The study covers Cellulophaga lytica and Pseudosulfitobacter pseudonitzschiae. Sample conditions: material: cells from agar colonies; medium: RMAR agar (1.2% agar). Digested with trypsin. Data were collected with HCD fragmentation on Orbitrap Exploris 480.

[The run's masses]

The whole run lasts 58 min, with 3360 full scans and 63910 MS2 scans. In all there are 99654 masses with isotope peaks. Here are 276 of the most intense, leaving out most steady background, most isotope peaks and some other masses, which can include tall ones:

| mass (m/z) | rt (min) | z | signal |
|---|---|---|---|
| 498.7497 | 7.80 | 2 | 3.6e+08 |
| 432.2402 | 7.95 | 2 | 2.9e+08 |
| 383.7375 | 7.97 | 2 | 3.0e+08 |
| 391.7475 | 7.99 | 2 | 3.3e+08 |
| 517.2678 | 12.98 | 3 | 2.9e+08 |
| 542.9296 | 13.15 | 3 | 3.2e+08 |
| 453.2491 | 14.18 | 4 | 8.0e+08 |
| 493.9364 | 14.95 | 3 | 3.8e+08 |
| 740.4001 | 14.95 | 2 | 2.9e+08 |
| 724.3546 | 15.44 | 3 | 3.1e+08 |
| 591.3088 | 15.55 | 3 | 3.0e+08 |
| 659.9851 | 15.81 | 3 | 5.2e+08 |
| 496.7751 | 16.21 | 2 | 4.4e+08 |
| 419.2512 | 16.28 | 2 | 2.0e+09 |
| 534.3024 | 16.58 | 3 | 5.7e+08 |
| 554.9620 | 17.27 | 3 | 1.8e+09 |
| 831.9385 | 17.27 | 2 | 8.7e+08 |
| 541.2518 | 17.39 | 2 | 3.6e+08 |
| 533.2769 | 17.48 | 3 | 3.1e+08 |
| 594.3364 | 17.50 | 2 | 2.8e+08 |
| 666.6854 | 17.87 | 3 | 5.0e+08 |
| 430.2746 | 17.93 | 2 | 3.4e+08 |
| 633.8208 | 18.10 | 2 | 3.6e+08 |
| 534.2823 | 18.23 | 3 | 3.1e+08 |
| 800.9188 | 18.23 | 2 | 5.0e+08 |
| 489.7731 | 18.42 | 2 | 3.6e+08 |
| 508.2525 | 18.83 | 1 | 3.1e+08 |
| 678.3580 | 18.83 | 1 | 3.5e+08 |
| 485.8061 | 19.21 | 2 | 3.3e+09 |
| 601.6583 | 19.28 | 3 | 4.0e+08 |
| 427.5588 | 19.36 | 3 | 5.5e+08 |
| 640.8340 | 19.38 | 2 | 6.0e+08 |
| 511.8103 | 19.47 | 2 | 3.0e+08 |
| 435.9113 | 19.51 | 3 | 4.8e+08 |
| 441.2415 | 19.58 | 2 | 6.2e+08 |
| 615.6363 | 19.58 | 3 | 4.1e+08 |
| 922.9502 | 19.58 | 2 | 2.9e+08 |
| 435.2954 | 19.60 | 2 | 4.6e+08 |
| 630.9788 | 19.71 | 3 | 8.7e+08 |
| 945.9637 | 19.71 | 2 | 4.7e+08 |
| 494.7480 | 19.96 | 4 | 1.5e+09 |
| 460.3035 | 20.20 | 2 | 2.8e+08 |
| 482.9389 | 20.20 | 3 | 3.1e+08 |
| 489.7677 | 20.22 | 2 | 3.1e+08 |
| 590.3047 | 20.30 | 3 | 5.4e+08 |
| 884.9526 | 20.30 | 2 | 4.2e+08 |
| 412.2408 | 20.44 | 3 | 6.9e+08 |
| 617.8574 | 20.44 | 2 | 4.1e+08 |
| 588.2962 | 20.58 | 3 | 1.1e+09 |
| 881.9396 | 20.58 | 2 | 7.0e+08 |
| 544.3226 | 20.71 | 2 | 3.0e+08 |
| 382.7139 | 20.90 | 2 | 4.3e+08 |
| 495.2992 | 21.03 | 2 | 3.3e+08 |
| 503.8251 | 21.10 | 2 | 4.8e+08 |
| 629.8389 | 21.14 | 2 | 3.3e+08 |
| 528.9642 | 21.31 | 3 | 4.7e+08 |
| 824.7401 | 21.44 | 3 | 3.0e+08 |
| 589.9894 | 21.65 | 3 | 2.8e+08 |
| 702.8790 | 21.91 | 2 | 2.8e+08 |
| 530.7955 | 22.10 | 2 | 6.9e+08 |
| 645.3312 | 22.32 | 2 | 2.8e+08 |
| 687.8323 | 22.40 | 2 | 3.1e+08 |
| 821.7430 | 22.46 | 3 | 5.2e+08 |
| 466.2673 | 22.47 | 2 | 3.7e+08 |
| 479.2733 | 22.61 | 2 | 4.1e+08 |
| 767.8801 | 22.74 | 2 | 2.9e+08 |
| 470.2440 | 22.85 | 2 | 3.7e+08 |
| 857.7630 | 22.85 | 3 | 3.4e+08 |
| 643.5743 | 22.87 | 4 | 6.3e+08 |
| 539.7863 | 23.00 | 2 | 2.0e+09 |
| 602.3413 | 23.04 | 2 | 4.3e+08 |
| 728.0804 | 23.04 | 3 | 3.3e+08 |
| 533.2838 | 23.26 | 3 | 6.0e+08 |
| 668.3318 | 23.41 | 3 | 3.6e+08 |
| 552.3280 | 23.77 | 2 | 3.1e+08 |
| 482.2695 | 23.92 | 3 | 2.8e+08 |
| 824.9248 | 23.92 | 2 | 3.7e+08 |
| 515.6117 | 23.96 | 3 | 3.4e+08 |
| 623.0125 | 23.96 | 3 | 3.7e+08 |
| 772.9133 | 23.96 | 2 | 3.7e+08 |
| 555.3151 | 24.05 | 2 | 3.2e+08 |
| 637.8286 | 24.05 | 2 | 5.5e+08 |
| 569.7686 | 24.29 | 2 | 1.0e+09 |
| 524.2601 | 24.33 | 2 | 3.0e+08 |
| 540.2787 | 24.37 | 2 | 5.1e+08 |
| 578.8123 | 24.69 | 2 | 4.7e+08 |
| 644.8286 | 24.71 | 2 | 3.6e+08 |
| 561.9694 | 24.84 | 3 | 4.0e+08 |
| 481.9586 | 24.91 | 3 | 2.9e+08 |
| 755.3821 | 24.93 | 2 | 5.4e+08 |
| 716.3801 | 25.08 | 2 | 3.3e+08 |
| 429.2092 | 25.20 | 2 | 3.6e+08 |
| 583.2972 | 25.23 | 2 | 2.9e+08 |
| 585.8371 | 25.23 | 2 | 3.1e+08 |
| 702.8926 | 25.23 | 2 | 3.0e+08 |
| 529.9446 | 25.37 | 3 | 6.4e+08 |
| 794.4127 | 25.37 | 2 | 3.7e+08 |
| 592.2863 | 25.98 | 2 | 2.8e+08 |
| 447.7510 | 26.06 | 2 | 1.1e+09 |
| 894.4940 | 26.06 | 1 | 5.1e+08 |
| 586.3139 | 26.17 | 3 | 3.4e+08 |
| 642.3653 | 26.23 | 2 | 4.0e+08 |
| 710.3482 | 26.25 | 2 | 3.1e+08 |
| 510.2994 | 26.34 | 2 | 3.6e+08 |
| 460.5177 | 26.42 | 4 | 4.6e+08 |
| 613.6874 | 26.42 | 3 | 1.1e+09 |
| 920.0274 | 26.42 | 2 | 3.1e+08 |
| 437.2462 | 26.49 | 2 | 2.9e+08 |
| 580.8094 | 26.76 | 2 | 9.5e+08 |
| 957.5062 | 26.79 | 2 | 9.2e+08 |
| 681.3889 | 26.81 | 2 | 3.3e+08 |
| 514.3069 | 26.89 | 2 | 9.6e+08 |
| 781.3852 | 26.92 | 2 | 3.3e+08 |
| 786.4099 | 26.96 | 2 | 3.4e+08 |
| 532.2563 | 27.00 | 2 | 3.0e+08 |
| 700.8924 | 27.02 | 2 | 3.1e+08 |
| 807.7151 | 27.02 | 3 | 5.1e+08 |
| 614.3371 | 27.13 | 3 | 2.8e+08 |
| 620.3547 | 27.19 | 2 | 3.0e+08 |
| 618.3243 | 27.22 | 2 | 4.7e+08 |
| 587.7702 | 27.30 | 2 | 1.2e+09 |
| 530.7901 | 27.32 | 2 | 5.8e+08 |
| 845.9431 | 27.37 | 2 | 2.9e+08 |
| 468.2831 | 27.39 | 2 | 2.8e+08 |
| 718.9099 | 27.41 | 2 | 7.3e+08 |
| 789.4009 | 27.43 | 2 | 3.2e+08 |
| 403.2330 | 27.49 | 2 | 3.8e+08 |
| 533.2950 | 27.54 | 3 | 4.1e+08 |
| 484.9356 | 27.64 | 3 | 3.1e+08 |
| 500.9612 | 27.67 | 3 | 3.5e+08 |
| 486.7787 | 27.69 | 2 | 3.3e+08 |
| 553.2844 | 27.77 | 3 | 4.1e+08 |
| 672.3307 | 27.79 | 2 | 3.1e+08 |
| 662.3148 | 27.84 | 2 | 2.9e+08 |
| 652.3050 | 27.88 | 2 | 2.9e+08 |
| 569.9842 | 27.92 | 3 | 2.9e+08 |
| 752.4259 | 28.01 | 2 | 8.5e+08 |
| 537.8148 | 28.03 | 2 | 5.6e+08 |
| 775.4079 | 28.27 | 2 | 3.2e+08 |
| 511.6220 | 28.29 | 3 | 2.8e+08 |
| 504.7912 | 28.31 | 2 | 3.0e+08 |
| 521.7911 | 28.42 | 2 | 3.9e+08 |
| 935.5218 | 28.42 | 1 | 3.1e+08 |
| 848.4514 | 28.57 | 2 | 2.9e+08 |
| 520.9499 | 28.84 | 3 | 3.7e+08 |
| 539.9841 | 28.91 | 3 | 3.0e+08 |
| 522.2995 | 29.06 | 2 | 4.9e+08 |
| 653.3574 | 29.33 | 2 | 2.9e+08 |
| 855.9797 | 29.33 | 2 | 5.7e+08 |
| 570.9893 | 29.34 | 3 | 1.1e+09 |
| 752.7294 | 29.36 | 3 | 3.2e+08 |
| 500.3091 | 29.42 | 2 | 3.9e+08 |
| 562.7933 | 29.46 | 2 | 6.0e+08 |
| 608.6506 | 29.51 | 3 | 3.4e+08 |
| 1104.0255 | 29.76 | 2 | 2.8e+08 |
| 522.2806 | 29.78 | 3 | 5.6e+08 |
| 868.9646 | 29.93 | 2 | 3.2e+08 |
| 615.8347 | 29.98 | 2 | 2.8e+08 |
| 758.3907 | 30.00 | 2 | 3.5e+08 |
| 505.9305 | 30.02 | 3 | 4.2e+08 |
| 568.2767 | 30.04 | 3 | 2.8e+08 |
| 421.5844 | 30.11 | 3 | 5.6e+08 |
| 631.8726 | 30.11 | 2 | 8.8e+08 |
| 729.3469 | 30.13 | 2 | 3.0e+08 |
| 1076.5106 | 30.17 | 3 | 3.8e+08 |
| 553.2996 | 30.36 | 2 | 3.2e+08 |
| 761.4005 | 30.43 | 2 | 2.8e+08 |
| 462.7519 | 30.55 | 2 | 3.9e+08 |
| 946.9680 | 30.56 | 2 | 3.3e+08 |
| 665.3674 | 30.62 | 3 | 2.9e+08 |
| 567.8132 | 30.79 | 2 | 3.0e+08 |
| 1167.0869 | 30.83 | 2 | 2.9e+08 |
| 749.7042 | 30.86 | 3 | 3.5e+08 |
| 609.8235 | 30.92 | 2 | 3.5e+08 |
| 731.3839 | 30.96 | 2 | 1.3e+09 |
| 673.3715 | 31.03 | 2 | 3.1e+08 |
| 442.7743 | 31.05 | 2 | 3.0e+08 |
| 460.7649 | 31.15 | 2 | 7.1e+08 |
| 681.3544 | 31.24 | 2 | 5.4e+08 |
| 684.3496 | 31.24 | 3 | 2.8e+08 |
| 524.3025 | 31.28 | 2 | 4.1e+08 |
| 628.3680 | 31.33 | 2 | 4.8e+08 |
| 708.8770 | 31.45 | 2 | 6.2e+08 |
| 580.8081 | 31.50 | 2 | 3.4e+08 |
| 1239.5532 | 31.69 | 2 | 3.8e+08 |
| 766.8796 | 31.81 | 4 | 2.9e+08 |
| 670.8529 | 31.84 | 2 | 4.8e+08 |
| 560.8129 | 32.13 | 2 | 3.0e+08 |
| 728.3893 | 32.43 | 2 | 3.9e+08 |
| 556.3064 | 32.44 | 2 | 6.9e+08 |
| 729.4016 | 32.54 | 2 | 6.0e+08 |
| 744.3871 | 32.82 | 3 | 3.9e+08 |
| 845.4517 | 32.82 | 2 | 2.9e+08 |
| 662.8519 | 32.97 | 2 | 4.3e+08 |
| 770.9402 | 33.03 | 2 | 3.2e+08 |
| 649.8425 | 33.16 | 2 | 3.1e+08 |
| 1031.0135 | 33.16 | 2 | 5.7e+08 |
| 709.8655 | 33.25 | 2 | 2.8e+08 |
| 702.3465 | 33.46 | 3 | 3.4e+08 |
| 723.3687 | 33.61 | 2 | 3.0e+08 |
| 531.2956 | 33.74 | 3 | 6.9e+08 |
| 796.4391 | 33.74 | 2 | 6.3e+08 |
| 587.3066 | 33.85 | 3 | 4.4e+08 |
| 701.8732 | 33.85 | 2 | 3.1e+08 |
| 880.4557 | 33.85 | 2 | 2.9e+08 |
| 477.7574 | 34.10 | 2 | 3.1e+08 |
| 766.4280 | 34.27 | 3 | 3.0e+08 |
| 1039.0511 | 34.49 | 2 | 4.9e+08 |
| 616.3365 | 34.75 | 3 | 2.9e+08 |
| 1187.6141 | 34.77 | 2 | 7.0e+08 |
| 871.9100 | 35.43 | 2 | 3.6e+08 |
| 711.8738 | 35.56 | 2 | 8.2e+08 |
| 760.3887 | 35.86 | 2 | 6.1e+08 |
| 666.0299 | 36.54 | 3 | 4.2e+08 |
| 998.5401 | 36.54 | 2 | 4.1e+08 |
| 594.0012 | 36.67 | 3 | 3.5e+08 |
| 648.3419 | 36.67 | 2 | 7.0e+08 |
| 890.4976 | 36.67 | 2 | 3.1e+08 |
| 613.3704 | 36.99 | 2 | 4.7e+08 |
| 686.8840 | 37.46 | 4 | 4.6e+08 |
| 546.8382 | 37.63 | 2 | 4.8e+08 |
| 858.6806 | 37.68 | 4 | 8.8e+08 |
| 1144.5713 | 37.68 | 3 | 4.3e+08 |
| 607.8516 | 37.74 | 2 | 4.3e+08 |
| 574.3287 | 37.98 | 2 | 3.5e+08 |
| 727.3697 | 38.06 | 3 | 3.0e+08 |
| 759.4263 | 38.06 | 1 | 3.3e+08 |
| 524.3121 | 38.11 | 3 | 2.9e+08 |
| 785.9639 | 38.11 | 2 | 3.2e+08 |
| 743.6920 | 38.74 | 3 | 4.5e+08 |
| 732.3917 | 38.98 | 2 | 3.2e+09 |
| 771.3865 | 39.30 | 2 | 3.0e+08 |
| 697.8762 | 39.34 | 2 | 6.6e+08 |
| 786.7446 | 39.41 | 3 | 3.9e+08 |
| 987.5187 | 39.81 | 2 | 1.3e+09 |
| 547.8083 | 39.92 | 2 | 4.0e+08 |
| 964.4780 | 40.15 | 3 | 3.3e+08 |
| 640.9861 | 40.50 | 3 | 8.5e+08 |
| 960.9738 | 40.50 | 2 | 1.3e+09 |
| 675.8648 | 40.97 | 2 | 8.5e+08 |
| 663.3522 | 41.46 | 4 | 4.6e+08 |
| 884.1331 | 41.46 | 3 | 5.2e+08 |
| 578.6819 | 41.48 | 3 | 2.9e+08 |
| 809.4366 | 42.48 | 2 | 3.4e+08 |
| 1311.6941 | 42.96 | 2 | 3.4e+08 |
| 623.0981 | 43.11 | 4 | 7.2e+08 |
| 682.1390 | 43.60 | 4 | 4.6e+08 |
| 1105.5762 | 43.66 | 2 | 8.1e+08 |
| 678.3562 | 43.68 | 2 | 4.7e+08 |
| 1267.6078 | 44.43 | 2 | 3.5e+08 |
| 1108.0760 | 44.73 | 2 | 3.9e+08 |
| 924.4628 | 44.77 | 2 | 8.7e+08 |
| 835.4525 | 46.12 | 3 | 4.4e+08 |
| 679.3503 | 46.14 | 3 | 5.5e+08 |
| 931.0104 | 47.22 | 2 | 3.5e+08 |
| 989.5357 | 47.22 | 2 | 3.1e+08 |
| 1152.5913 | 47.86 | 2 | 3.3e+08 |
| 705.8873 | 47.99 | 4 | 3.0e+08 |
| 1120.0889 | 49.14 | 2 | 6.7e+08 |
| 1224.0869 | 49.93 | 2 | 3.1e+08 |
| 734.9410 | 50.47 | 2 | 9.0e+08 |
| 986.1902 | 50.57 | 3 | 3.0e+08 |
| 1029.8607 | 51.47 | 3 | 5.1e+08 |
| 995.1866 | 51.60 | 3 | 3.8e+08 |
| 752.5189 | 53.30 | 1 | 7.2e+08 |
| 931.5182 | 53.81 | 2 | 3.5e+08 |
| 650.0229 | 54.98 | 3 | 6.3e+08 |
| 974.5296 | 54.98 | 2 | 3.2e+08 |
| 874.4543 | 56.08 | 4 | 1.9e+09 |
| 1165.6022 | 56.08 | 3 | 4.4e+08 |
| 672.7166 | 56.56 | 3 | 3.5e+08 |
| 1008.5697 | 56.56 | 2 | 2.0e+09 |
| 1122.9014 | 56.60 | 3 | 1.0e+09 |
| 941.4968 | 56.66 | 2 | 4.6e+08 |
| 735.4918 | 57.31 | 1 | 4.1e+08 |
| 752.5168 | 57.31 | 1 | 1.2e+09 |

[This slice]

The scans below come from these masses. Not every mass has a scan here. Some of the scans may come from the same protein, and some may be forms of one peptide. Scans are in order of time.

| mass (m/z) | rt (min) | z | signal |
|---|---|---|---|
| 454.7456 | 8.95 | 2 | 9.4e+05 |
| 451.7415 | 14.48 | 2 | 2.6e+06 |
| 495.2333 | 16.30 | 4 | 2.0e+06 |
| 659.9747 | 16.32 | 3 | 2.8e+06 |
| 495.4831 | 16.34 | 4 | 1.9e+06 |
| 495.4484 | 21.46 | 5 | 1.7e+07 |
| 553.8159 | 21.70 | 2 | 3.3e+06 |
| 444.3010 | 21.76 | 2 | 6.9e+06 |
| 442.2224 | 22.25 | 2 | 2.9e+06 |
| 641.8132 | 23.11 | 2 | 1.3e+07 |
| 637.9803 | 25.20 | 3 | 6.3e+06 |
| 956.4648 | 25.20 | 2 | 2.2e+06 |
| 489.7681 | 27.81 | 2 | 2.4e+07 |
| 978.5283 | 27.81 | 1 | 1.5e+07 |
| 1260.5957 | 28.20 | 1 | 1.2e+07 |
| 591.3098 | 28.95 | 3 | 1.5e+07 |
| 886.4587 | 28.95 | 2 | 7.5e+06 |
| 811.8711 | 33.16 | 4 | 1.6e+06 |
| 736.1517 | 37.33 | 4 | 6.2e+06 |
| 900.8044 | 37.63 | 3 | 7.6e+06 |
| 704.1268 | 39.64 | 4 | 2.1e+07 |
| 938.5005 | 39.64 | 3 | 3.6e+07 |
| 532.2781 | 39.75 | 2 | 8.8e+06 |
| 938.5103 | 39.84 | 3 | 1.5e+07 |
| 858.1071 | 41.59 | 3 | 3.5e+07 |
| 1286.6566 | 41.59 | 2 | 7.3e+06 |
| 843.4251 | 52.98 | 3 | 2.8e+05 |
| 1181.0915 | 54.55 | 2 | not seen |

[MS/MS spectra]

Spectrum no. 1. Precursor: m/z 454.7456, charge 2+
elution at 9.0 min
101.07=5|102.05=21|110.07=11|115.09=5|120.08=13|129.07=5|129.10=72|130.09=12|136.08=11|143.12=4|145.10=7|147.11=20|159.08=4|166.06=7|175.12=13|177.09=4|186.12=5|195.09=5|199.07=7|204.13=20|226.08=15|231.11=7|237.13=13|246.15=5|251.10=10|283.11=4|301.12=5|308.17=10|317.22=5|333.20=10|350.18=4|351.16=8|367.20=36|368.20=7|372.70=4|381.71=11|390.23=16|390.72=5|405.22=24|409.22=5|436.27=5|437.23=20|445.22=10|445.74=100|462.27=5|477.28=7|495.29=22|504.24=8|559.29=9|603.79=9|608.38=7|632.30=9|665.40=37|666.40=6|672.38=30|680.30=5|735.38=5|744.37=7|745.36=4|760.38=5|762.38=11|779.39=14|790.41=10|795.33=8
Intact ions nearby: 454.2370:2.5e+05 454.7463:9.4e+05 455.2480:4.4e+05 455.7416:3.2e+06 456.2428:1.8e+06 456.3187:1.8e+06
Identified fragments:
102.05  a1
129.10  y1-H2O
130.09  y1-NH3
136.08  Imm-Y
147.11  y1
186.12  y2-H2O
204.13  y2
226.08  b2-H2O
283.11  b3-H2O
301.12  b3
333.20  y6++
367.20  y3
381.71  y7-NH3++
390.23  y7++
445.74  parent-H2O++
477.28  y4-H2O
495.29  y4
608.38  y5
665.40  y6
744.37  b7-H2O
745.36  b7-NH3
762.38  b7
ID: ENGLKYGK 99%

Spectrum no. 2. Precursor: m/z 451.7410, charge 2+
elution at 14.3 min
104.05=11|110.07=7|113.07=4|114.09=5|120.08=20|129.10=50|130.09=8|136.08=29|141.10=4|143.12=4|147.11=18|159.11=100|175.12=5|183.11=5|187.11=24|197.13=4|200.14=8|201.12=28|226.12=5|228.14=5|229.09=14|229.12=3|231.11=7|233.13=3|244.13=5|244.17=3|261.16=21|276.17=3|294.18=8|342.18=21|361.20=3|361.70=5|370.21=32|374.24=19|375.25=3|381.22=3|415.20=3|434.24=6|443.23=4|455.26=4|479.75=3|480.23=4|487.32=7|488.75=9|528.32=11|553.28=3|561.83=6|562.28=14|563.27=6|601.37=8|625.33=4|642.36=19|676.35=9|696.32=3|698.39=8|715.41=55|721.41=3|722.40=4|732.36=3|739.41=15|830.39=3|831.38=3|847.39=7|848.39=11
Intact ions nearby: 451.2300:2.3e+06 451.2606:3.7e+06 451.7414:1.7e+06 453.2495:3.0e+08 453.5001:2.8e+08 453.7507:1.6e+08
Identified fragments:
129.10  y1-H2O
130.09  y1-NH3
136.08  Imm-Y
147.11  y1
233.13  a2
361.70  y7-NH3++
370.21  y7++
374.24  y3
528.32  y5
625.33  y6-NH3
642.36  y6
739.41  y7
ID: YPNGPNIK 85%; YPNGPINK 5%
The peaks leave doubt about the order of one residue pair.

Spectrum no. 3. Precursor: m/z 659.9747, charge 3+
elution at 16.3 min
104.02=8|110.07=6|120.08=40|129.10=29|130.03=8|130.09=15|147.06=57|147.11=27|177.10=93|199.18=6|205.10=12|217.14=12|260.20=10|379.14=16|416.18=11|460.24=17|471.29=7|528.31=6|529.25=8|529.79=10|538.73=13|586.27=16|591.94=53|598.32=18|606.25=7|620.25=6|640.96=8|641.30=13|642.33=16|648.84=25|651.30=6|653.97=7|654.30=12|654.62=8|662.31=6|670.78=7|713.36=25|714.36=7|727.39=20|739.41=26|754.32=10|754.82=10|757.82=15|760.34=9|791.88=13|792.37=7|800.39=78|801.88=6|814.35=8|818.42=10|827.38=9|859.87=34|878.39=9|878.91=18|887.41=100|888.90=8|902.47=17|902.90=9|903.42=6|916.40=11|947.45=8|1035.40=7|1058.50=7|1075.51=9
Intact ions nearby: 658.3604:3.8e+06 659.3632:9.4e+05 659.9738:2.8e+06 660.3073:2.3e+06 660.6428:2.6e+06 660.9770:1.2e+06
Compared with scan 2, the neutral mass is about 1075.43 Da heavier. The peaks in common include that scan's y1, y5 and y7.
Identified fragments:
110.07  Imm-H
120.08  Imm-F
129.10  y1-H2O
130.09  y1-NH3
147.11  y1
177.10  a2
205.10  b2
260.20  y2
379.14  b3
471.29  y4
528.31  y5
529.79  y9++
538.73  b8++
591.94  y14+++
598.32  y10++
620.25  b9++
648.84  y11++
653.97  parent-H2O+++
654.30  parent-NH3+++
713.36  y12++
739.41  y7
754.32  b12++
754.82  b12++ iso1
791.88  y13-NH3++
800.39  y13++
859.87  b14++
878.39  y14-H2O++
878.91  y14-NH3++
887.41  y14++
902.47  y8
916.40  b15++
ID: GFC[+71.0371]C[+71.0371]ETHRYPNGPNIK 90%

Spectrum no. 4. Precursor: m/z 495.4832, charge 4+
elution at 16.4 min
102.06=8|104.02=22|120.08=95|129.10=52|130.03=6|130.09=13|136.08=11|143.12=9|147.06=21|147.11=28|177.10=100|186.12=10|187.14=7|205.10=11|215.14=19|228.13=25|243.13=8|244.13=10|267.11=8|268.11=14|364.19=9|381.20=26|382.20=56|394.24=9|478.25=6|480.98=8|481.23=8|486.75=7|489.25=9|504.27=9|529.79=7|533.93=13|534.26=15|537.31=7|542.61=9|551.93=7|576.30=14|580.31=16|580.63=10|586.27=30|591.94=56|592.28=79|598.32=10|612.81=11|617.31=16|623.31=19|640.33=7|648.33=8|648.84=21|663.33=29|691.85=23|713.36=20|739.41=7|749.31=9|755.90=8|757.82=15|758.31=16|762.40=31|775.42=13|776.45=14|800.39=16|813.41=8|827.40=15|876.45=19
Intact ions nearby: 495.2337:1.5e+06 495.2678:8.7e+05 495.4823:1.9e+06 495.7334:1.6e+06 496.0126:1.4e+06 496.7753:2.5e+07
Identified fragments:
102.06  Imm-E
120.08  Imm-F
129.10  y1-H2O
130.09  y1-NH3
136.08  Imm-Y
147.11  y1
177.10  a2
205.10  b2
480.98  y15++++
481.23  y15++++ iso1
529.79  y9++
533.93  y13+++
534.26  y13+++ iso1
591.94  y14+++
592.28  y14+++ iso1
598.32  y10++
640.33  y11-NH3++
648.84  y11++
713.36  y12++
739.41  y7
800.39  y13++
ID: GFC[+71.0371]C[+71.0371]ETHRYPNGPNIK via the M+1 peak 90%

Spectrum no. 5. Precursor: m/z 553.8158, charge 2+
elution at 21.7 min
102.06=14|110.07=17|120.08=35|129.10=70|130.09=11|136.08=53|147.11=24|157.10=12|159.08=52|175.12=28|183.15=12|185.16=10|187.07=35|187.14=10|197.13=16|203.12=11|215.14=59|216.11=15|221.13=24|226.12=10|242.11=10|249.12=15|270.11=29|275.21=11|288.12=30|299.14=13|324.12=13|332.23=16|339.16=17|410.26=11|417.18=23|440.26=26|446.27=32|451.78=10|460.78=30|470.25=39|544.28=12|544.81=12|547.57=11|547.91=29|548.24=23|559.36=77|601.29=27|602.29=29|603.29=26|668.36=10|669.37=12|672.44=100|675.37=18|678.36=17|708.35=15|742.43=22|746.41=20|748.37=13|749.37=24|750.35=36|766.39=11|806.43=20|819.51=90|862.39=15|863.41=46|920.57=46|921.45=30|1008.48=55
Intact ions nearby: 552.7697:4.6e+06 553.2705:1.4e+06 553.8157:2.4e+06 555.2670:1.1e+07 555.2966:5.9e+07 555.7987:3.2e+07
Identified fragments:
120.08  Imm-F
129.10  y1-H2O
130.09  y1-NH3
147.11  y1
159.08  a2
187.07  b2
270.11  b3-H2O
275.21  y2
288.12  b3
332.23  y3
410.26  y7++
417.18  b4-H2O
446.27  y4
451.78  y8-H2O++
460.78  y8++
544.81  parent-H2O++
559.36  y5
672.44  y6
819.51  y7
ID: DATFILNGKK 99%

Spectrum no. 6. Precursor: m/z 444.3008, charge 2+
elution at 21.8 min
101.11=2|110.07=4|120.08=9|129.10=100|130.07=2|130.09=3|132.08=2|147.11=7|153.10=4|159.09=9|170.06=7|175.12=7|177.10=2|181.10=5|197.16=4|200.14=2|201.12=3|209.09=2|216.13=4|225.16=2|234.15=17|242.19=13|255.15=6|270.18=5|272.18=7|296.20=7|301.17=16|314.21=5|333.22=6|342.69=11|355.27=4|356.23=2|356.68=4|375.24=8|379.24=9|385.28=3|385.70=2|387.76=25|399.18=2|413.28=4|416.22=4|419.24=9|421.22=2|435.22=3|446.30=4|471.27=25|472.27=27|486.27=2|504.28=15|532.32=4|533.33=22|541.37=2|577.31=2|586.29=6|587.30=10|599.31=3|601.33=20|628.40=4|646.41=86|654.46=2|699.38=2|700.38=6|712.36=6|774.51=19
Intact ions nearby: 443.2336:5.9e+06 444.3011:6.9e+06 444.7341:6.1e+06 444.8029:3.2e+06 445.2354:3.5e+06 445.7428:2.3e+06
Identified fragments:
101.11  Imm-K
129.10  y1-H2O
130.09  y1-NH3
147.11  y1
216.13  y2-H2O
225.16  b2-NH3
234.15  y2
242.19  b2
333.22  y3
355.27  b3
379.24  y7-NH3++
387.76  y7++
413.28  int LSLV
446.30  y4
533.33  y5
628.40  y6-H2O
646.41  y6
654.46  b6
774.51  y7
ID: LKLSLVSK 99%

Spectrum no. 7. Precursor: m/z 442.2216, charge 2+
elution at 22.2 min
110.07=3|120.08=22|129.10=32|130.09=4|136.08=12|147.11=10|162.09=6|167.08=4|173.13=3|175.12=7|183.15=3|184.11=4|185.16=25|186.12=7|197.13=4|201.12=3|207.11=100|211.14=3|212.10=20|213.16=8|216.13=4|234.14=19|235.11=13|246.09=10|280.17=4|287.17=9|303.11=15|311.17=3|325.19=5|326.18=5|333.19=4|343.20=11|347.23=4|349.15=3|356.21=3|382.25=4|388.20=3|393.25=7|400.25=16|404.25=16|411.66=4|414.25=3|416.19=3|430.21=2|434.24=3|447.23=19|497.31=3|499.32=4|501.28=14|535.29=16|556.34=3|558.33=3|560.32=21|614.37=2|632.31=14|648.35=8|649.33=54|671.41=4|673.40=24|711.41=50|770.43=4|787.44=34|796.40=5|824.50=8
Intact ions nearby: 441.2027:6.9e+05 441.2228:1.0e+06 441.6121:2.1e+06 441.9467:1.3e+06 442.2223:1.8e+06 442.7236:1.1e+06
Identified fragments:
120.08  Imm-F
129.10  y1-H2O
130.09  y1-NH3
147.11  y1
207.11  a2
216.13  y2-H2O
234.14  y2
235.11  b2
303.11  int NMG
347.23  y3
349.15  b3
404.25  y4
535.29  y5
632.31  y6-NH3
649.33  y6
796.40  y7
ID: SFNMGISK 99%
Likely also present: IVTGKLPISAPAR, charge 3, m/z 441.61; its peaks: y1 175.12, b2 213.16, y4 414.25, b5 499.32, y5 501.28, y7 711.41, y8 824.50

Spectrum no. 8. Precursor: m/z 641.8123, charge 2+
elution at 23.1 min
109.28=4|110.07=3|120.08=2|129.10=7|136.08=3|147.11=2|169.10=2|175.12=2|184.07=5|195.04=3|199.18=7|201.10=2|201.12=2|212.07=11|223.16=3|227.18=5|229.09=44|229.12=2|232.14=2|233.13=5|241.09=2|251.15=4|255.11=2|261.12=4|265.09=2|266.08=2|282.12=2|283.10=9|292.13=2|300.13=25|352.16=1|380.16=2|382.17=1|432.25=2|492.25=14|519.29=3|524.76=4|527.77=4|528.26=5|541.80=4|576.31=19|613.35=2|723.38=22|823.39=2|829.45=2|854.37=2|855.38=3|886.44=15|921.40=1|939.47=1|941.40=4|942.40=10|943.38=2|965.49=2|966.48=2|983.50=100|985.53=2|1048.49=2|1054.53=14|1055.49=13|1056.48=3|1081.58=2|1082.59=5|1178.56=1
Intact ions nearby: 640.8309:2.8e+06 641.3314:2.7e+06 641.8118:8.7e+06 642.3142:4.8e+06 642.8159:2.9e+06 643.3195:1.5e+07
Identified fragments:
120.08  Imm-F
136.08  Imm-Y
169.10  int AP
175.12  y1
201.10  a2
201.12  int TV
212.07  b2-NH3
229.09  b2
232.14  y2
233.13  int PY-CO
261.12  int PY
282.12  b3-H2O
283.10  b3-NH3
292.13  int FGS
300.13  b3
380.16  b4-NH3
432.25  y4
492.25  y9++
519.29  y5
527.77  y10++
576.31  y6
723.38  y7
886.44  y8
965.49  y9-H2O
983.50  y9
1054.53  y10
ID: NNAPYFGSTVGR 99%

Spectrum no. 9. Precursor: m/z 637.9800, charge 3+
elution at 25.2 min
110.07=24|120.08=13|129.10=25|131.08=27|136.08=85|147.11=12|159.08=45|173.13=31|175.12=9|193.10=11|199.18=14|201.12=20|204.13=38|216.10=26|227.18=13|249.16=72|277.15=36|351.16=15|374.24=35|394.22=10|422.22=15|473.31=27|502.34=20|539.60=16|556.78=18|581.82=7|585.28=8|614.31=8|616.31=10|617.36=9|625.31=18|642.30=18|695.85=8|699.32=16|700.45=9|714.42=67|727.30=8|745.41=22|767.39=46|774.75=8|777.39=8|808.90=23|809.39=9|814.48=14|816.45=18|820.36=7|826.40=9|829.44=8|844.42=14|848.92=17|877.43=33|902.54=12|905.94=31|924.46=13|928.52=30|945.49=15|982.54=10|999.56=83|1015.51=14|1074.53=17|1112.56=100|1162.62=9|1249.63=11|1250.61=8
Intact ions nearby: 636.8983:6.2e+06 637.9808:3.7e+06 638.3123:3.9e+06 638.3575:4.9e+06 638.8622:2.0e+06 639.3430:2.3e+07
Identified fragments:
110.07  Imm-H
131.08  a2
136.08  Imm-Y
159.08  b2
175.12  y1
216.10  b3
422.22  int GNIH
502.34  y4
556.78  y10++
616.31  y11-H2O++
617.36  y5
625.31  y11++
714.42  y6
767.39  y14++
829.44  y7
848.92  y15++
877.43  y16++
905.94  y17++
1015.51  y9
1112.56  y10
1249.63  y11
ID: TGGYGNIHPGEDPDLTIR 99%

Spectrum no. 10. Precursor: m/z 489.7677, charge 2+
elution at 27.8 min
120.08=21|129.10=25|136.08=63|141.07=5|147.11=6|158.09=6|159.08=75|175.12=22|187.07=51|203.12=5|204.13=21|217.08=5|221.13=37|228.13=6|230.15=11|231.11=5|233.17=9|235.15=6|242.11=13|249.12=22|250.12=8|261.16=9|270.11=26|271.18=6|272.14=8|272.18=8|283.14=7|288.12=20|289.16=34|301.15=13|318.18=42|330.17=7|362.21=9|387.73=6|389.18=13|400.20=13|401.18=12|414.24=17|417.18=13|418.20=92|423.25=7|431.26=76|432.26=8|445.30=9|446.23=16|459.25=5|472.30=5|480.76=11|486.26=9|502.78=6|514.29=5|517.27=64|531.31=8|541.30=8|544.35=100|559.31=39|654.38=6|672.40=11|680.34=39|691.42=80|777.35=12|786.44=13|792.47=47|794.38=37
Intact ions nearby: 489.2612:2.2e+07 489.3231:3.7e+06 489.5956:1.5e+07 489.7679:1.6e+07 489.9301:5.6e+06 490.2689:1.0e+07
Against scan 5, this peptide measures about 128.10 Da lighter. The peaks in common include scan 5's b2, b3 and y1. Moved by the same mass: scan 5's y3 to 204.13 (y2 here), y4 to 318.18 (y3 here), y5 to 431.26 (y4 here), y6 to 544.35 (y5 here), y7 to 691.42 (y6 here).
Identified fragments:
120.08  Imm-F
129.10  y1-H2O
147.11  y1
159.08  a2
187.07  b2
204.13  y2
221.13  int TF-CO
228.13  int LN
231.11  int TF-H2O
233.17  int FI-CO
249.12  int TF
261.16  int FI
270.11  b3-H2O
288.12  b3
301.15  y3-NH3
318.18  y3
362.21  int TFI
387.73  y7-H2O++
414.24  y4-NH3
417.18  b4-H2O
423.25  y8-H2O++
431.26  y4
432.26  y8++
480.76  parent-H2O++
544.35  y5
691.42  y6
792.47  y7
ID: DATFILNGK 99%

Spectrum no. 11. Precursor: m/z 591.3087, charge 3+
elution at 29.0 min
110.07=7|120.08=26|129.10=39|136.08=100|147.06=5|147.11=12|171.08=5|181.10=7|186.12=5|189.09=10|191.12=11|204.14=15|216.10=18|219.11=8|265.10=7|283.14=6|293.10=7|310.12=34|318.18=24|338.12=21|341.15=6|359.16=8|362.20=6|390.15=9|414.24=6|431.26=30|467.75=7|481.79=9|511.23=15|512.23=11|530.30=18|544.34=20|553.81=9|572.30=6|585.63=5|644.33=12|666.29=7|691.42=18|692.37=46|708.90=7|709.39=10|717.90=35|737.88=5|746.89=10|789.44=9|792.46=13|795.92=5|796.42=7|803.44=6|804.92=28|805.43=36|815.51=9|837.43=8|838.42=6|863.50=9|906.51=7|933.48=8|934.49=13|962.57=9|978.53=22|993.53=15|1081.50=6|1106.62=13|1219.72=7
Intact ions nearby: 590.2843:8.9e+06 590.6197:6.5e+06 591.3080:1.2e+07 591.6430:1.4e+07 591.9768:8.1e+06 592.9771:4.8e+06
Against scan 10, the neutral mass is about 793.38 Da heavier. The peaks in common include that scan's y1, y2, y3, y4, y5, y6 and y7. Shifted by that mass: scan 10's b3 to 1081.50 (b9 here).
Identified fragments:
120.08  Imm-F
129.10  y1-H2O
136.08  Imm-Y
147.11  y1
186.12  y2-H2O
204.14  y2
216.10  int SQ
310.12  a2
318.18  y3
338.12  b2
390.15  int C[+71.0371]SQ
414.24  y4-NH3
431.26  y4
544.34  y5
553.81  y10++
585.63  parent-NH3+++
666.29  b5
691.42  y6
708.90  y13-H2O++
709.39  y13-NH3++
717.90  y13++
792.46  y7
795.92  y14-H2O++
796.42  y14-NH3++
804.92  y14++
863.50  y8
978.53  y9
1081.50  b9
1106.62  y10
1219.72  y11
ID: YC[+71.0371]SQIKDATFILNGK 90%

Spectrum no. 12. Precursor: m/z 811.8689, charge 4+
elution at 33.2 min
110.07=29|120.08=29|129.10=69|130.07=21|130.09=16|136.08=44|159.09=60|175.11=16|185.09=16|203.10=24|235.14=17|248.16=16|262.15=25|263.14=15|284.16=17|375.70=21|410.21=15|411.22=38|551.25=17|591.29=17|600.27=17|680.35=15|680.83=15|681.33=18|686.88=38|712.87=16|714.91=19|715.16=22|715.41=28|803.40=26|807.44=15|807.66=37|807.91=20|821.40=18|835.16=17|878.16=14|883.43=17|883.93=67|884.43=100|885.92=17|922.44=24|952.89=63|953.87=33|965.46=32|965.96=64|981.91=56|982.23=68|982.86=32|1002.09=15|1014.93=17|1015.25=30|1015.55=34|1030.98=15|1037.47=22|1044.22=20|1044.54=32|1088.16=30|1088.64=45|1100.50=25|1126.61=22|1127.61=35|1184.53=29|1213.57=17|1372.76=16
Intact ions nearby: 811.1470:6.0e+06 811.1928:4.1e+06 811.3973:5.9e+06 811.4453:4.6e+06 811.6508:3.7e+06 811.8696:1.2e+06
Identified fragments:
110.07  Imm-H
120.08  Imm-F
129.10  y1-H2O
130.09  y1-NH3
136.08  Imm-Y
248.16  y2
375.70  b7++
411.22  b8++
551.25  b15+++
591.29  y5
600.27  b16+++
821.40  y7
922.44  y8
1030.98  b18++
1037.47  y9
1184.53  y10
ID: KIADAHNAMNDGFEHFYVFDTTEDEVTK 90%

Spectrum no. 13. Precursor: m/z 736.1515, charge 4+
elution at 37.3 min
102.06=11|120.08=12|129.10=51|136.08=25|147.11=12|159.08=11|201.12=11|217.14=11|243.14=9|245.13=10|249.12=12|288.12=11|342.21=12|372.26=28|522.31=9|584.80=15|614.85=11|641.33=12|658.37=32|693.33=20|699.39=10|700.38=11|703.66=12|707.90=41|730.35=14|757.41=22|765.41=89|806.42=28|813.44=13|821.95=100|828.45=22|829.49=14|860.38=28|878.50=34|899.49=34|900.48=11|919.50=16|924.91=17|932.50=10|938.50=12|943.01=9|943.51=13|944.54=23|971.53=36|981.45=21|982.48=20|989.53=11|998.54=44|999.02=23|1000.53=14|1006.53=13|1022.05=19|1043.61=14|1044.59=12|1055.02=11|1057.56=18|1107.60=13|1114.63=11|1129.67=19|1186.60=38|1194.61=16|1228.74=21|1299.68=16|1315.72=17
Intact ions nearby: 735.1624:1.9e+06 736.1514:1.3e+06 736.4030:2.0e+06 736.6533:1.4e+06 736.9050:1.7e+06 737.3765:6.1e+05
Identified fragments:
102.06  Imm-E
129.10  y1-H2O
147.11  y1
159.08  int TG
288.12  int ETG
372.26  y3
522.31  y9++
584.80  b12-H2O++
614.85  y11++
641.33  b13-H2O++
658.37  y12++
699.39  y13-NH3++
700.38  b6
707.90  y13++
757.41  b7
765.41  y14++
813.44  y15-NH3++
821.95  y15++
828.45  b8
878.50  y16++
899.49  b9
932.50  b27+++
943.01  y17++
943.51  y27+++
944.54  y8
971.53  y18++
1000.53  b10
1022.05  y19++
1043.61  y9
1057.56  b11
1114.63  y10
1186.60  b12
1299.68  b13
1315.72  y12
ID: LKIDETGAATGEIIDVSNAVDDLTKPKK 99%

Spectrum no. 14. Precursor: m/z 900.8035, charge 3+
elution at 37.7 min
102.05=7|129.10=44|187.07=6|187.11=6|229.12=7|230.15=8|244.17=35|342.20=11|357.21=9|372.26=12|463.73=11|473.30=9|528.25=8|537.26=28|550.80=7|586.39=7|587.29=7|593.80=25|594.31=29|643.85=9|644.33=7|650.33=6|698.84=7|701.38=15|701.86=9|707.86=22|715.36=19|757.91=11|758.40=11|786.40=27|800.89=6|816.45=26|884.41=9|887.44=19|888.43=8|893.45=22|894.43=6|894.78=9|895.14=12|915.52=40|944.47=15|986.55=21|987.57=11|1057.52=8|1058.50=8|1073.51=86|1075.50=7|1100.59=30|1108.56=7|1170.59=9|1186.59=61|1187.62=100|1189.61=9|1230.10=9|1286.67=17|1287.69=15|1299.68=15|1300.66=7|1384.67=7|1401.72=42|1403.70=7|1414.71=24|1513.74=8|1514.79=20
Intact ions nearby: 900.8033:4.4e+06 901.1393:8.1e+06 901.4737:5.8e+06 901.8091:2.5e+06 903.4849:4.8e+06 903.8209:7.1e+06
Identified fragments:
102.05  Imm-E
129.10  y1-H2O
187.07  int GE
187.11  int VS
229.12  int ID
230.15  int TK
244.17  y2
342.20  y6-H2O++
357.21  b3
372.26  y3
463.73  b10-H2O++
473.30  y4
528.25  b11-H2O++
537.26  b11++
550.80  y10++
586.39  y5
587.29  b5
593.80  b12++
594.31  y11++
643.85  y12++
644.33  b6
650.33  b13++
698.84  b14-H2O++
707.86  b14++
715.36  b7
757.91  y14++
758.40  a8
786.40  b8
800.89  b16++
816.45  y7
887.44  b9
893.45  b18++
894.78  parent-H2O+++
895.14  parent-NH3+++
915.52  y8
944.47  b10
986.55  y9
1073.51  b11
1100.59  y10
1170.59  y11-NH3
1186.59  b12
1187.62  y11
1230.10  y24++
1286.67  y25++
1299.68  b13
1384.67  y13-NH3
1401.72  y13
1414.71  b14
1513.74  b15
1514.79  y14
ID: KIDETGAATGEIIDVSNAVDDLTKPK 99%

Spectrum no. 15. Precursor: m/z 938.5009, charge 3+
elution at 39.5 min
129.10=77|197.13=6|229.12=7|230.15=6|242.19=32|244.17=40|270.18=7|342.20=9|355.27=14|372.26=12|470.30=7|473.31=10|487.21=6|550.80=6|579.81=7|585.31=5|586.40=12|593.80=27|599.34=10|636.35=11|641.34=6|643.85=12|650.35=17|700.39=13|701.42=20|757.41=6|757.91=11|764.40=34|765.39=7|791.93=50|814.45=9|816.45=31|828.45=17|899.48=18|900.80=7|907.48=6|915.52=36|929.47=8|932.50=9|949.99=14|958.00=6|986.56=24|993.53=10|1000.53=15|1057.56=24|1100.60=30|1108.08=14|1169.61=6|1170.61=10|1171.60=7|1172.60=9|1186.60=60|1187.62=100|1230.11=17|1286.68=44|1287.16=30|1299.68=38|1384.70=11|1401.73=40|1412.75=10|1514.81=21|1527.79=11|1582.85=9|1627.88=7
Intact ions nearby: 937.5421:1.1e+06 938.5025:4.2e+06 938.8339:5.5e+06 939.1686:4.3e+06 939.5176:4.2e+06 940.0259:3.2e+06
Compared with scan 14, this peptide measures about 113.09 Da heavier. Shared peaks include scan 14's y10, y10++, y11, y12++, y13, y14, y14++ and y24++. Moved by the same mass: scan 14's b3 to 470.30 (b4 here), b5 to 700.39 (b6 here), b6 to 757.41 (b7 here), b7 to 828.45 (b8 here), b8 to 899.48 (b9 here).
Identified fragments:
129.10  y1-H2O
229.12  int ID
230.15  int TK
242.19  b2
244.17  y2
342.20  y6-H2O++
355.27  b3
372.26  y3
470.30  b4
473.31  y4
550.80  y10++
585.31  y11-H2O++
586.40  y5
593.80  b12++
599.34  b5
641.34  b13-H2O++
643.85  y12++
650.35  b13++
700.39  b6
701.42  y6
757.41  b7
757.91  y14++
764.40  b15++
814.45  y15++
816.45  y7
828.45  b8
899.48  b9
900.80  y26+++
907.48  y17++
915.52  y8
932.50  parent-H2O+++
949.99  b19++
958.00  y18++
986.56  y9
993.53  y19++
1000.53  b10
1057.56  b11
1100.60  y10
1108.08  y22++
1169.61  y11-H2O
1170.61  y11-NH3
1172.60  y23++
1186.60  b12
1187.62  y11
1230.11  y24++
1299.68  b13
1384.70  y13-NH3
1401.73  y13
1412.75  b14
1514.81  y14
1527.79  b15
1627.88  y15
ID: LKIDETGAATGEIIDVSNAVDDLTKPK 99%

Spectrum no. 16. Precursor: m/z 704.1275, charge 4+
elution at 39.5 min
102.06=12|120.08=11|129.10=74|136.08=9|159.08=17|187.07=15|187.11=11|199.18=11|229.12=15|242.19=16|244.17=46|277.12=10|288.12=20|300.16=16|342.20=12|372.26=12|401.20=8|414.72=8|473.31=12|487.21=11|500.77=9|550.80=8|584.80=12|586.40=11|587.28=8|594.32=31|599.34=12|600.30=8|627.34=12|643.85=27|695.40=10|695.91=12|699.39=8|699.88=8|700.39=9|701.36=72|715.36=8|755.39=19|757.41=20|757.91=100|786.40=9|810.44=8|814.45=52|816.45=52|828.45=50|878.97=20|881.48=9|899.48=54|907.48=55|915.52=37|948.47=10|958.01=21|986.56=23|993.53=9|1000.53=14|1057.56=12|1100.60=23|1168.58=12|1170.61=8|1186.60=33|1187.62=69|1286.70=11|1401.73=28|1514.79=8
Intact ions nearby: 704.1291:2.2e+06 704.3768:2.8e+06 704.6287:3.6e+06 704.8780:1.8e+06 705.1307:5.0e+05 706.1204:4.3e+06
Same neutral mass as scan 15, at another charge and at about the same time. Recurring here: scan 15's y12++, y13, y14, y14++, y15++, y17++, y18++ and y19++.
Identified fragments:
102.06  Imm-E
129.10  y1-H2O
159.08  int TG
187.07  int GE
187.11  int VS
229.12  int ID
242.19  b2
244.17  y2
288.12  int ETG
300.16  int GEI
342.20  y6-H2O++
372.26  y3
401.20  int TGEI
414.72  b8++
473.31  y4
500.77  b10++
550.80  y10++
584.80  b12-H2O++
586.40  y5
594.32  y11++
599.34  b5
643.85  y12++
700.39  b6
701.36  y13++
755.39  b15-H2O++
757.41  b7
757.91  y14++
810.44  b8-H2O
814.45  y15++
816.45  y7
828.45  b8
878.97  y16++
881.48  b9-H2O
899.48  b9
907.48  y17++
915.52  y8
958.01  y18++
986.56  y9
993.53  y19++
1000.53  b10
1057.56  b11
1100.60  y10
1168.58  b12-H2O
1170.61  y11-NH3
1186.60  b12
1187.62  y11
1286.70  y12
1401.73  y13
1514.79  y14
ID: LKIDETGAATGEIIDVSNAVDDLTKPK 99%

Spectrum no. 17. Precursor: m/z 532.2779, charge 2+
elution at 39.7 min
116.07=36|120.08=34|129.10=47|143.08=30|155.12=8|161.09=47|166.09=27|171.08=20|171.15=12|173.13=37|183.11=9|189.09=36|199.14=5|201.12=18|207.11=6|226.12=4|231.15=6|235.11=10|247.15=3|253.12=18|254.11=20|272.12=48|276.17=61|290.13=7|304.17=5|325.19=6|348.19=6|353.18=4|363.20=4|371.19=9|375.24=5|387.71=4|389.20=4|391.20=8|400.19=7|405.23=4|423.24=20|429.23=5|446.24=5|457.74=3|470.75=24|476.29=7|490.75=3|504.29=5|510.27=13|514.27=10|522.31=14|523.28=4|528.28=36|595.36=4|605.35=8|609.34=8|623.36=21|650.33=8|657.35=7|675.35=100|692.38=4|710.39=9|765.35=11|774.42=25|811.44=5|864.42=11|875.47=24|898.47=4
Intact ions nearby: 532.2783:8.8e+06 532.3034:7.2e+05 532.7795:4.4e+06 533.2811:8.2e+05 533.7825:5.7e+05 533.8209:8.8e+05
Identified fragments:
120.08  Imm-F
161.09  a2
166.09  y1
171.08  b2-H2O
173.13  int TV-CO
183.11  int TV-H2O
189.09  b2
201.12  int TV
235.11  y2-H2O
247.15  int VF
253.12  y2
272.12  b3-H2O
276.17  int FK
290.13  b3
348.19  int TVF
363.20  int KFS
371.19  b4-H2O
375.24  int VFK
387.71  y6++
389.20  b4
400.19  y3
423.24  int FKF
429.23  y7-H2O++
476.29  int TVFK
510.27  y4-H2O
522.31  int VFKF
528.28  y4
657.35  y5-H2O
675.35  y5
774.42  y6
811.44  b7
875.47  y7
898.47  b8
ID: STTVFKFSF 99%

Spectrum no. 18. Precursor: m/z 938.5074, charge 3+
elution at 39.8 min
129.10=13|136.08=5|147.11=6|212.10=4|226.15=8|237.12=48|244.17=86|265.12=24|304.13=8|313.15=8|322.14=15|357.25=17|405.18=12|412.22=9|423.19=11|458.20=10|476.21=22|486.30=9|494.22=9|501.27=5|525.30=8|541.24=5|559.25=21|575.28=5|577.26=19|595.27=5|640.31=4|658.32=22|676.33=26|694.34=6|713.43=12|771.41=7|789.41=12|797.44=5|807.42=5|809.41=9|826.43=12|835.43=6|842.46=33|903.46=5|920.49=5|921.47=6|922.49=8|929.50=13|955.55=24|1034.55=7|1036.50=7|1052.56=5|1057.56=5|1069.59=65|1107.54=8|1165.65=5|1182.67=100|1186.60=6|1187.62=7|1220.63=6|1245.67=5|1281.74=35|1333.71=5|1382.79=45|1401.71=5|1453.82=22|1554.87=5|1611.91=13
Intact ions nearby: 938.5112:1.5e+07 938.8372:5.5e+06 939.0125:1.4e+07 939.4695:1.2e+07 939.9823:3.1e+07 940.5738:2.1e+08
Same neutral mass as scan 16, at another charge and at about the same time. The peaks in common include scan 16's b11, b12, y2, y11 and y13.
Identified fragments:
129.10  y1-H2O
147.11  y1
226.15  y2-H2O
244.17  y2
1057.56  b11
1186.60  b12
1187.62  y11
1401.71  y13
ID: LKIDETGAATGEIIDVSNAVDDLTKPK 60%; something else 40%

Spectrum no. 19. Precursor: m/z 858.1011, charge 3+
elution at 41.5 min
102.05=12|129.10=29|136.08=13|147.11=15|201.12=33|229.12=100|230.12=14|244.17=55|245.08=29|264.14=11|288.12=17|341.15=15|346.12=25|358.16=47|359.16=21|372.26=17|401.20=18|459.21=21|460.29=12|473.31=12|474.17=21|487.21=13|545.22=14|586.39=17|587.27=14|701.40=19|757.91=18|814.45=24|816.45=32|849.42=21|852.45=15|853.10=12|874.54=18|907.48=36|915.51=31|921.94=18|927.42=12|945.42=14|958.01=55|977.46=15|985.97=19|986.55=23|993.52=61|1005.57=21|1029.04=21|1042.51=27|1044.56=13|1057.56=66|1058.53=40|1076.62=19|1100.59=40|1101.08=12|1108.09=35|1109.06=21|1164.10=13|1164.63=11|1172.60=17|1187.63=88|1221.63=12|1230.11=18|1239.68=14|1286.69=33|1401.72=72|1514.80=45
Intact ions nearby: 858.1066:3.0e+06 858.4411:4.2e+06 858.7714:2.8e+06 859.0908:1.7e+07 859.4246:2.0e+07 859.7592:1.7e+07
Against scan 14, this peptide measures about 128.11 Da lighter. The peaks in common include scan 14's y8, y9, y10, y11, y13, y14, y14++ and y24++. Shifted by that mass: scan 14's b11 to 945.42 (b10 here).
Identified fragments:
102.05  Imm-E
129.10  y1-H2O
147.11  y1
201.12  a2
229.12  b2
244.17  y2
245.08  int DE
288.12  int ETG
346.12  int DET
358.16  b3
359.16  int ETGA
372.26  y3
401.20  int TGEI
459.21  b4
473.31  y4
586.39  y5
587.27  b6
757.91  y14++
814.45  y15++
816.45  y7
907.48  y17++
915.51  y8
927.42  b10-H2O
945.42  b10
958.01  y18++
986.55  y9
993.52  y19++
1029.04  y20++
1057.56  y21++
1100.59  y10
1108.09  y22++
1164.10  y23-NH3++
1172.60  y23++
1187.63  y11
1230.11  y24++
1286.69  y12
1401.72  y13
1514.80  y14
ID: IDETGAATGEIIDVSNAVDDLTKPK 90%
Likely also present: QYSIIQGGDGGMEYAMSTLIAGGKK, charge 3, m/z 859.09; its peaks: y5 460.29, y9 874.54, y10 1005.57, y12 1239.68

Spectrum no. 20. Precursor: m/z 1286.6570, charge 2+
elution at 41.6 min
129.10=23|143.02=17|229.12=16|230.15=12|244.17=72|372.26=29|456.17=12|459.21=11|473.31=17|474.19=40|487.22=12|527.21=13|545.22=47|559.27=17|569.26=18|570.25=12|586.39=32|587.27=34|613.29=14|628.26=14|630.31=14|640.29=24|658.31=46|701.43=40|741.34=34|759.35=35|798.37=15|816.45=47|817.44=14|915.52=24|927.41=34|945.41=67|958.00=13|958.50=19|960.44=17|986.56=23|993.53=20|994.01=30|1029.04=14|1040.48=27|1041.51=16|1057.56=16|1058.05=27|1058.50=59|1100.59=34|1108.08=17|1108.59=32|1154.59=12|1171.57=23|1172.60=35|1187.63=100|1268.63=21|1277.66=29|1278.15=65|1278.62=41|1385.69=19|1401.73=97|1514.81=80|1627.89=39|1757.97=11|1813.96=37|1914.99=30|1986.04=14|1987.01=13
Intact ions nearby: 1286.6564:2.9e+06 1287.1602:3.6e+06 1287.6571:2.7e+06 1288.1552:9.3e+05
Same neutral mass as scan 19, in a different charge state and at about the same time. Shared peaks include scan 19's y13, y14, y18++, y19++, y20++, y21++, y22++ and y23++.
Identified fragments:
129.10  y1-H2O
229.12  b2
230.15  int TK
244.17  y2
372.26  y3
459.21  b4
473.31  y4
559.27  a6
569.26  b6-H2O
586.39  y5
587.27  b6
630.31  a7
640.29  b7-H2O
658.31  b7
701.43  y6
741.34  b8-H2O
759.35  b8
798.37  b9-H2O
816.45  y7
915.52  y8
927.41  b10-H2O
945.41  b10
958.00  y18++
958.50  y18++ iso1
986.56  y9
993.53  y19++
1029.04  y20++
1040.48  b11-H2O
1057.56  y21++
1058.05  y21++ iso1
1058.50  b11
1100.59  y10
1108.08  y22++
1108.59  y22++ iso1
1171.57  b12
1172.60  y23++
1187.63  y11
1277.66  parent-H2O++
1278.15  parent-NH3++
1385.69  b14
1401.73  y13
1514.81  y14
1627.89  y15
1813.96  y17
1914.99  y18
1986.04  y19
ID: IDETGAATGEIIDVSNAVDDLTKPK 99%

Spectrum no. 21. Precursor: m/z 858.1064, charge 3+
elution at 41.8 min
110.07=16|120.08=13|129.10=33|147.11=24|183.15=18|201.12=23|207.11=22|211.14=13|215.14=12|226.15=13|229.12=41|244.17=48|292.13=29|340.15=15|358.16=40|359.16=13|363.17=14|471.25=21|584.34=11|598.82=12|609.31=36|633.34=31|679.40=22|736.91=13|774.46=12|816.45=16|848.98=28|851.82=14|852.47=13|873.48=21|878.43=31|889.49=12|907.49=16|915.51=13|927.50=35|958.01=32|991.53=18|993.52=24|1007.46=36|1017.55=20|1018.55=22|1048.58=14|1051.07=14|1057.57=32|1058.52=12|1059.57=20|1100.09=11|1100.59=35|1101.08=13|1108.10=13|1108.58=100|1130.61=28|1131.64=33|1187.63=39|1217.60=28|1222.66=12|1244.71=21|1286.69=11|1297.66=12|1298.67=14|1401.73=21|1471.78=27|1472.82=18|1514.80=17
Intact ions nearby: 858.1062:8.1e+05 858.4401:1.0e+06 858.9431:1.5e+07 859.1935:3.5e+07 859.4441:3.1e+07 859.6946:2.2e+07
The same neutral mass as scan 20, at another charge and at about the same time. The peaks in common include scan 20's y8, y10, y11, y13, y14, y18++, y19++ and y21++.
Identified fragments:
129.10  y1-H2O
147.11  y1
201.12  a2
226.15  y2-H2O
229.12  b2
244.17  y2
340.15  b3-H2O
358.16  b3
359.16  int ETGA
471.25  int EIID
816.45  y7
907.49  y17++
915.51  y8
958.01  y18++
993.52  y19++
1057.57  y21++
1058.52  b11
1100.59  y10
1187.63  y11
1286.69  y12
1401.73  y13
1514.80  y14
ID: IDETGAATGEIIDVSNAVDDLTKPK 99%

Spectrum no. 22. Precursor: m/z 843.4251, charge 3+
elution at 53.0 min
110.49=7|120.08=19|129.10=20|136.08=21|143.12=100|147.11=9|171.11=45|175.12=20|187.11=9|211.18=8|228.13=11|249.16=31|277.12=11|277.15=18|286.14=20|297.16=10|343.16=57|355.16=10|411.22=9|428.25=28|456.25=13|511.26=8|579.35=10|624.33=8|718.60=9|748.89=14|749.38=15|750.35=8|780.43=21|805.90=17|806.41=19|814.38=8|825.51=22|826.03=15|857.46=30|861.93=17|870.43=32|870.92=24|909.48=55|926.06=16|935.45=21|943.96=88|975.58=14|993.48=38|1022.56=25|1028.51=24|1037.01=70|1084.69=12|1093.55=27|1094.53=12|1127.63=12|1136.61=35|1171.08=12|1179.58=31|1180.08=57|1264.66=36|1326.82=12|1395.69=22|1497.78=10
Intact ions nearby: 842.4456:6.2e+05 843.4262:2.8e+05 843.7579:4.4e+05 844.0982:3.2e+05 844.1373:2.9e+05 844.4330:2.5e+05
Identified fragments:
120.08  Imm-F
136.08  Imm-Y
143.12  a2
171.11  b2
175.12  y1
187.11  int SV
228.13  b3
249.16  int YL-CO
277.12  int FE
277.15  int YL
286.14  int LGD
343.16  b4
428.25  a5
456.25  b5
624.33  b7-H2O
748.89  y12++
780.43  y6
805.90  y13++
806.41  y13++ iso1
870.43  y14++
909.48  y7
935.45  y15-NH3++
943.96  y15++
993.48  y16++
1022.56  y8
1028.51  y17-NH3++
1037.01  y17++
1093.55  y18++
1136.61  y9
1171.08  y20-NH3++
1179.58  y20++
1180.08  y20++ iso1
1264.66  y10
1395.69  y11
ID: GLGDLSVFENTMQNIENSYLKR 99%

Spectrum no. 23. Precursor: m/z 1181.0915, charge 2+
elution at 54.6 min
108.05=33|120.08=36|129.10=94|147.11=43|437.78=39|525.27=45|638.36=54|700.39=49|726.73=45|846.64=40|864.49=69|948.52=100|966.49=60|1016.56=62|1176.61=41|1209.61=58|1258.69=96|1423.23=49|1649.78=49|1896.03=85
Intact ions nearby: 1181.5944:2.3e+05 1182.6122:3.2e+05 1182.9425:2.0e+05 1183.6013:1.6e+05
Identified fragments: no ion series assigned
ID: none found

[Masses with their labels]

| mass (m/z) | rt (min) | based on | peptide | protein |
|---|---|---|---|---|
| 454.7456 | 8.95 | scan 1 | ENGLKYGK | Aldose 1-epimerase (F0RIC2) |
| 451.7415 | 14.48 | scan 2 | YPNGPNIK | Aldose 1-epimerase (F0RIC2) |
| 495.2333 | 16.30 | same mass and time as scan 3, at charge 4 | GFC[+71.0371]C[+71.0371]ETHRYPNGPNIK | Aldose 1-epimerase (F0RIC2) |
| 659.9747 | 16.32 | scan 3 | GFC[+71.0371]C[+71.0371]ETHRYPNGPNIK | Aldose 1-epimerase (F0RIC2) |
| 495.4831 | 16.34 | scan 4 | GFC[+71.0371]C[+71.0371]ETHRYPNGPNIK via the M+1 peak | Aldose 1-epimerase (F0RIC2) |
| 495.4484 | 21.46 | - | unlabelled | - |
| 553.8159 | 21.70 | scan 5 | DATFILNGKK | Aldose 1-epimerase (F0RIC2) |
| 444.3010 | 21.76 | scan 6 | LKLSLVSK | Aldose 1-epimerase (F0RIC2) |
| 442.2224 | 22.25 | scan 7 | SFNMGISK | Glycosyl transferase family 2 (F0RF87) |
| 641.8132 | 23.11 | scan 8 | NNAPYFGSTVGR | Aldose 1-epimerase (F0RIC2) |
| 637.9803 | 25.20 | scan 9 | TGGYGNIHPGEDPDLTIR | Glycosyl transferase family 2 (F0RF87) |
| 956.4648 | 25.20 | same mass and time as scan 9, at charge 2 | TGGYGNIHPGEDPDLTIR | Glycosyl transferase family 2 (F0RF87) |
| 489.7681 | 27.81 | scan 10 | DATFILNGK | Aldose 1-epimerase (F0RIC2) |
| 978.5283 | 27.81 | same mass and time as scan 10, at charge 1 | DATFILNGK | Aldose 1-epimerase (F0RIC2) |
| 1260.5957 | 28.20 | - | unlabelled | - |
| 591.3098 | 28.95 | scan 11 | YC[+71.0371]SQIKDATFILNGK | Aldose 1-epimerase (F0RIC2) |
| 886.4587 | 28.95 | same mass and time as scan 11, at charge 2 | YC[+71.0371]SQIKDATFILNGK | Aldose 1-epimerase (F0RIC2) |
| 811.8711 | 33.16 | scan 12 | KIADAHNAMNDGFEHFYVFDTTEDEVTK | Aldose 1-epimerase (F0RIC2) |
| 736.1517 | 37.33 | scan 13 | LKIDETGAATGEIIDVSNAVDDLTKPKK | Aldose 1-epimerase (F0RIC2) |
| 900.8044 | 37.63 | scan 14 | KIDETGAATGEIIDVSNAVDDLTKPK | Aldose 1-epimerase (F0RIC2) |
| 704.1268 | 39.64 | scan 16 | LKIDETGAATGEIIDVSNAVDDLTKPK | Aldose 1-epimerase (F0RIC2) |
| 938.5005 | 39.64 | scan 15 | LKIDETGAATGEIIDVSNAVDDLTKPK | Aldose 1-epimerase (F0RIC2) |
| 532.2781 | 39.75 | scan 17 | STTVFKFSF | Aldose 1-epimerase (F0RIC2) |
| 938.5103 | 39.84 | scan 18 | LKIDETGAATGEIIDVSNAVDDLTKPK (uncertain) | Aldose 1-epimerase (F0RIC2), if the peptide is right |
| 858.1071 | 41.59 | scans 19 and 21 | IDETGAATGEIIDVSNAVDDLTKPK | Aldose 1-epimerase (F0RIC2) |
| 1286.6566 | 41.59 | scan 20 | IDETGAATGEIIDVSNAVDDLTKPK | Aldose 1-epimerase (F0RIC2) |
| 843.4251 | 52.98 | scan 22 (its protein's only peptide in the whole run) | GLGDLSVFENTMQNIENSYLKR | Regulatory protein TetR (F0RE52) (rests on one peptide) |
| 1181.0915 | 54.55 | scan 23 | unlabelled | - |

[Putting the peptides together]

- Scans 1, 2, 3, 4, 5, 6, 8, 10, 11, 12, 13, 14, 15, 16, 17, 19, 20 and 21: 14 peptides of Aldose 1-epimerase (Celly_0413, F0RIC2). These scans cover residues 70-97, 133-140, 208-262, 299-306, 309-324 and 339-347 of its 347 residues. Scan 18 may belong here too.
- Scans 7 and 9: 2 peptides of Glycosyl transferase family 2 (Celly_3287, F0RF87). These scans cover residues 158-165 and 171-188 of its 333 residues.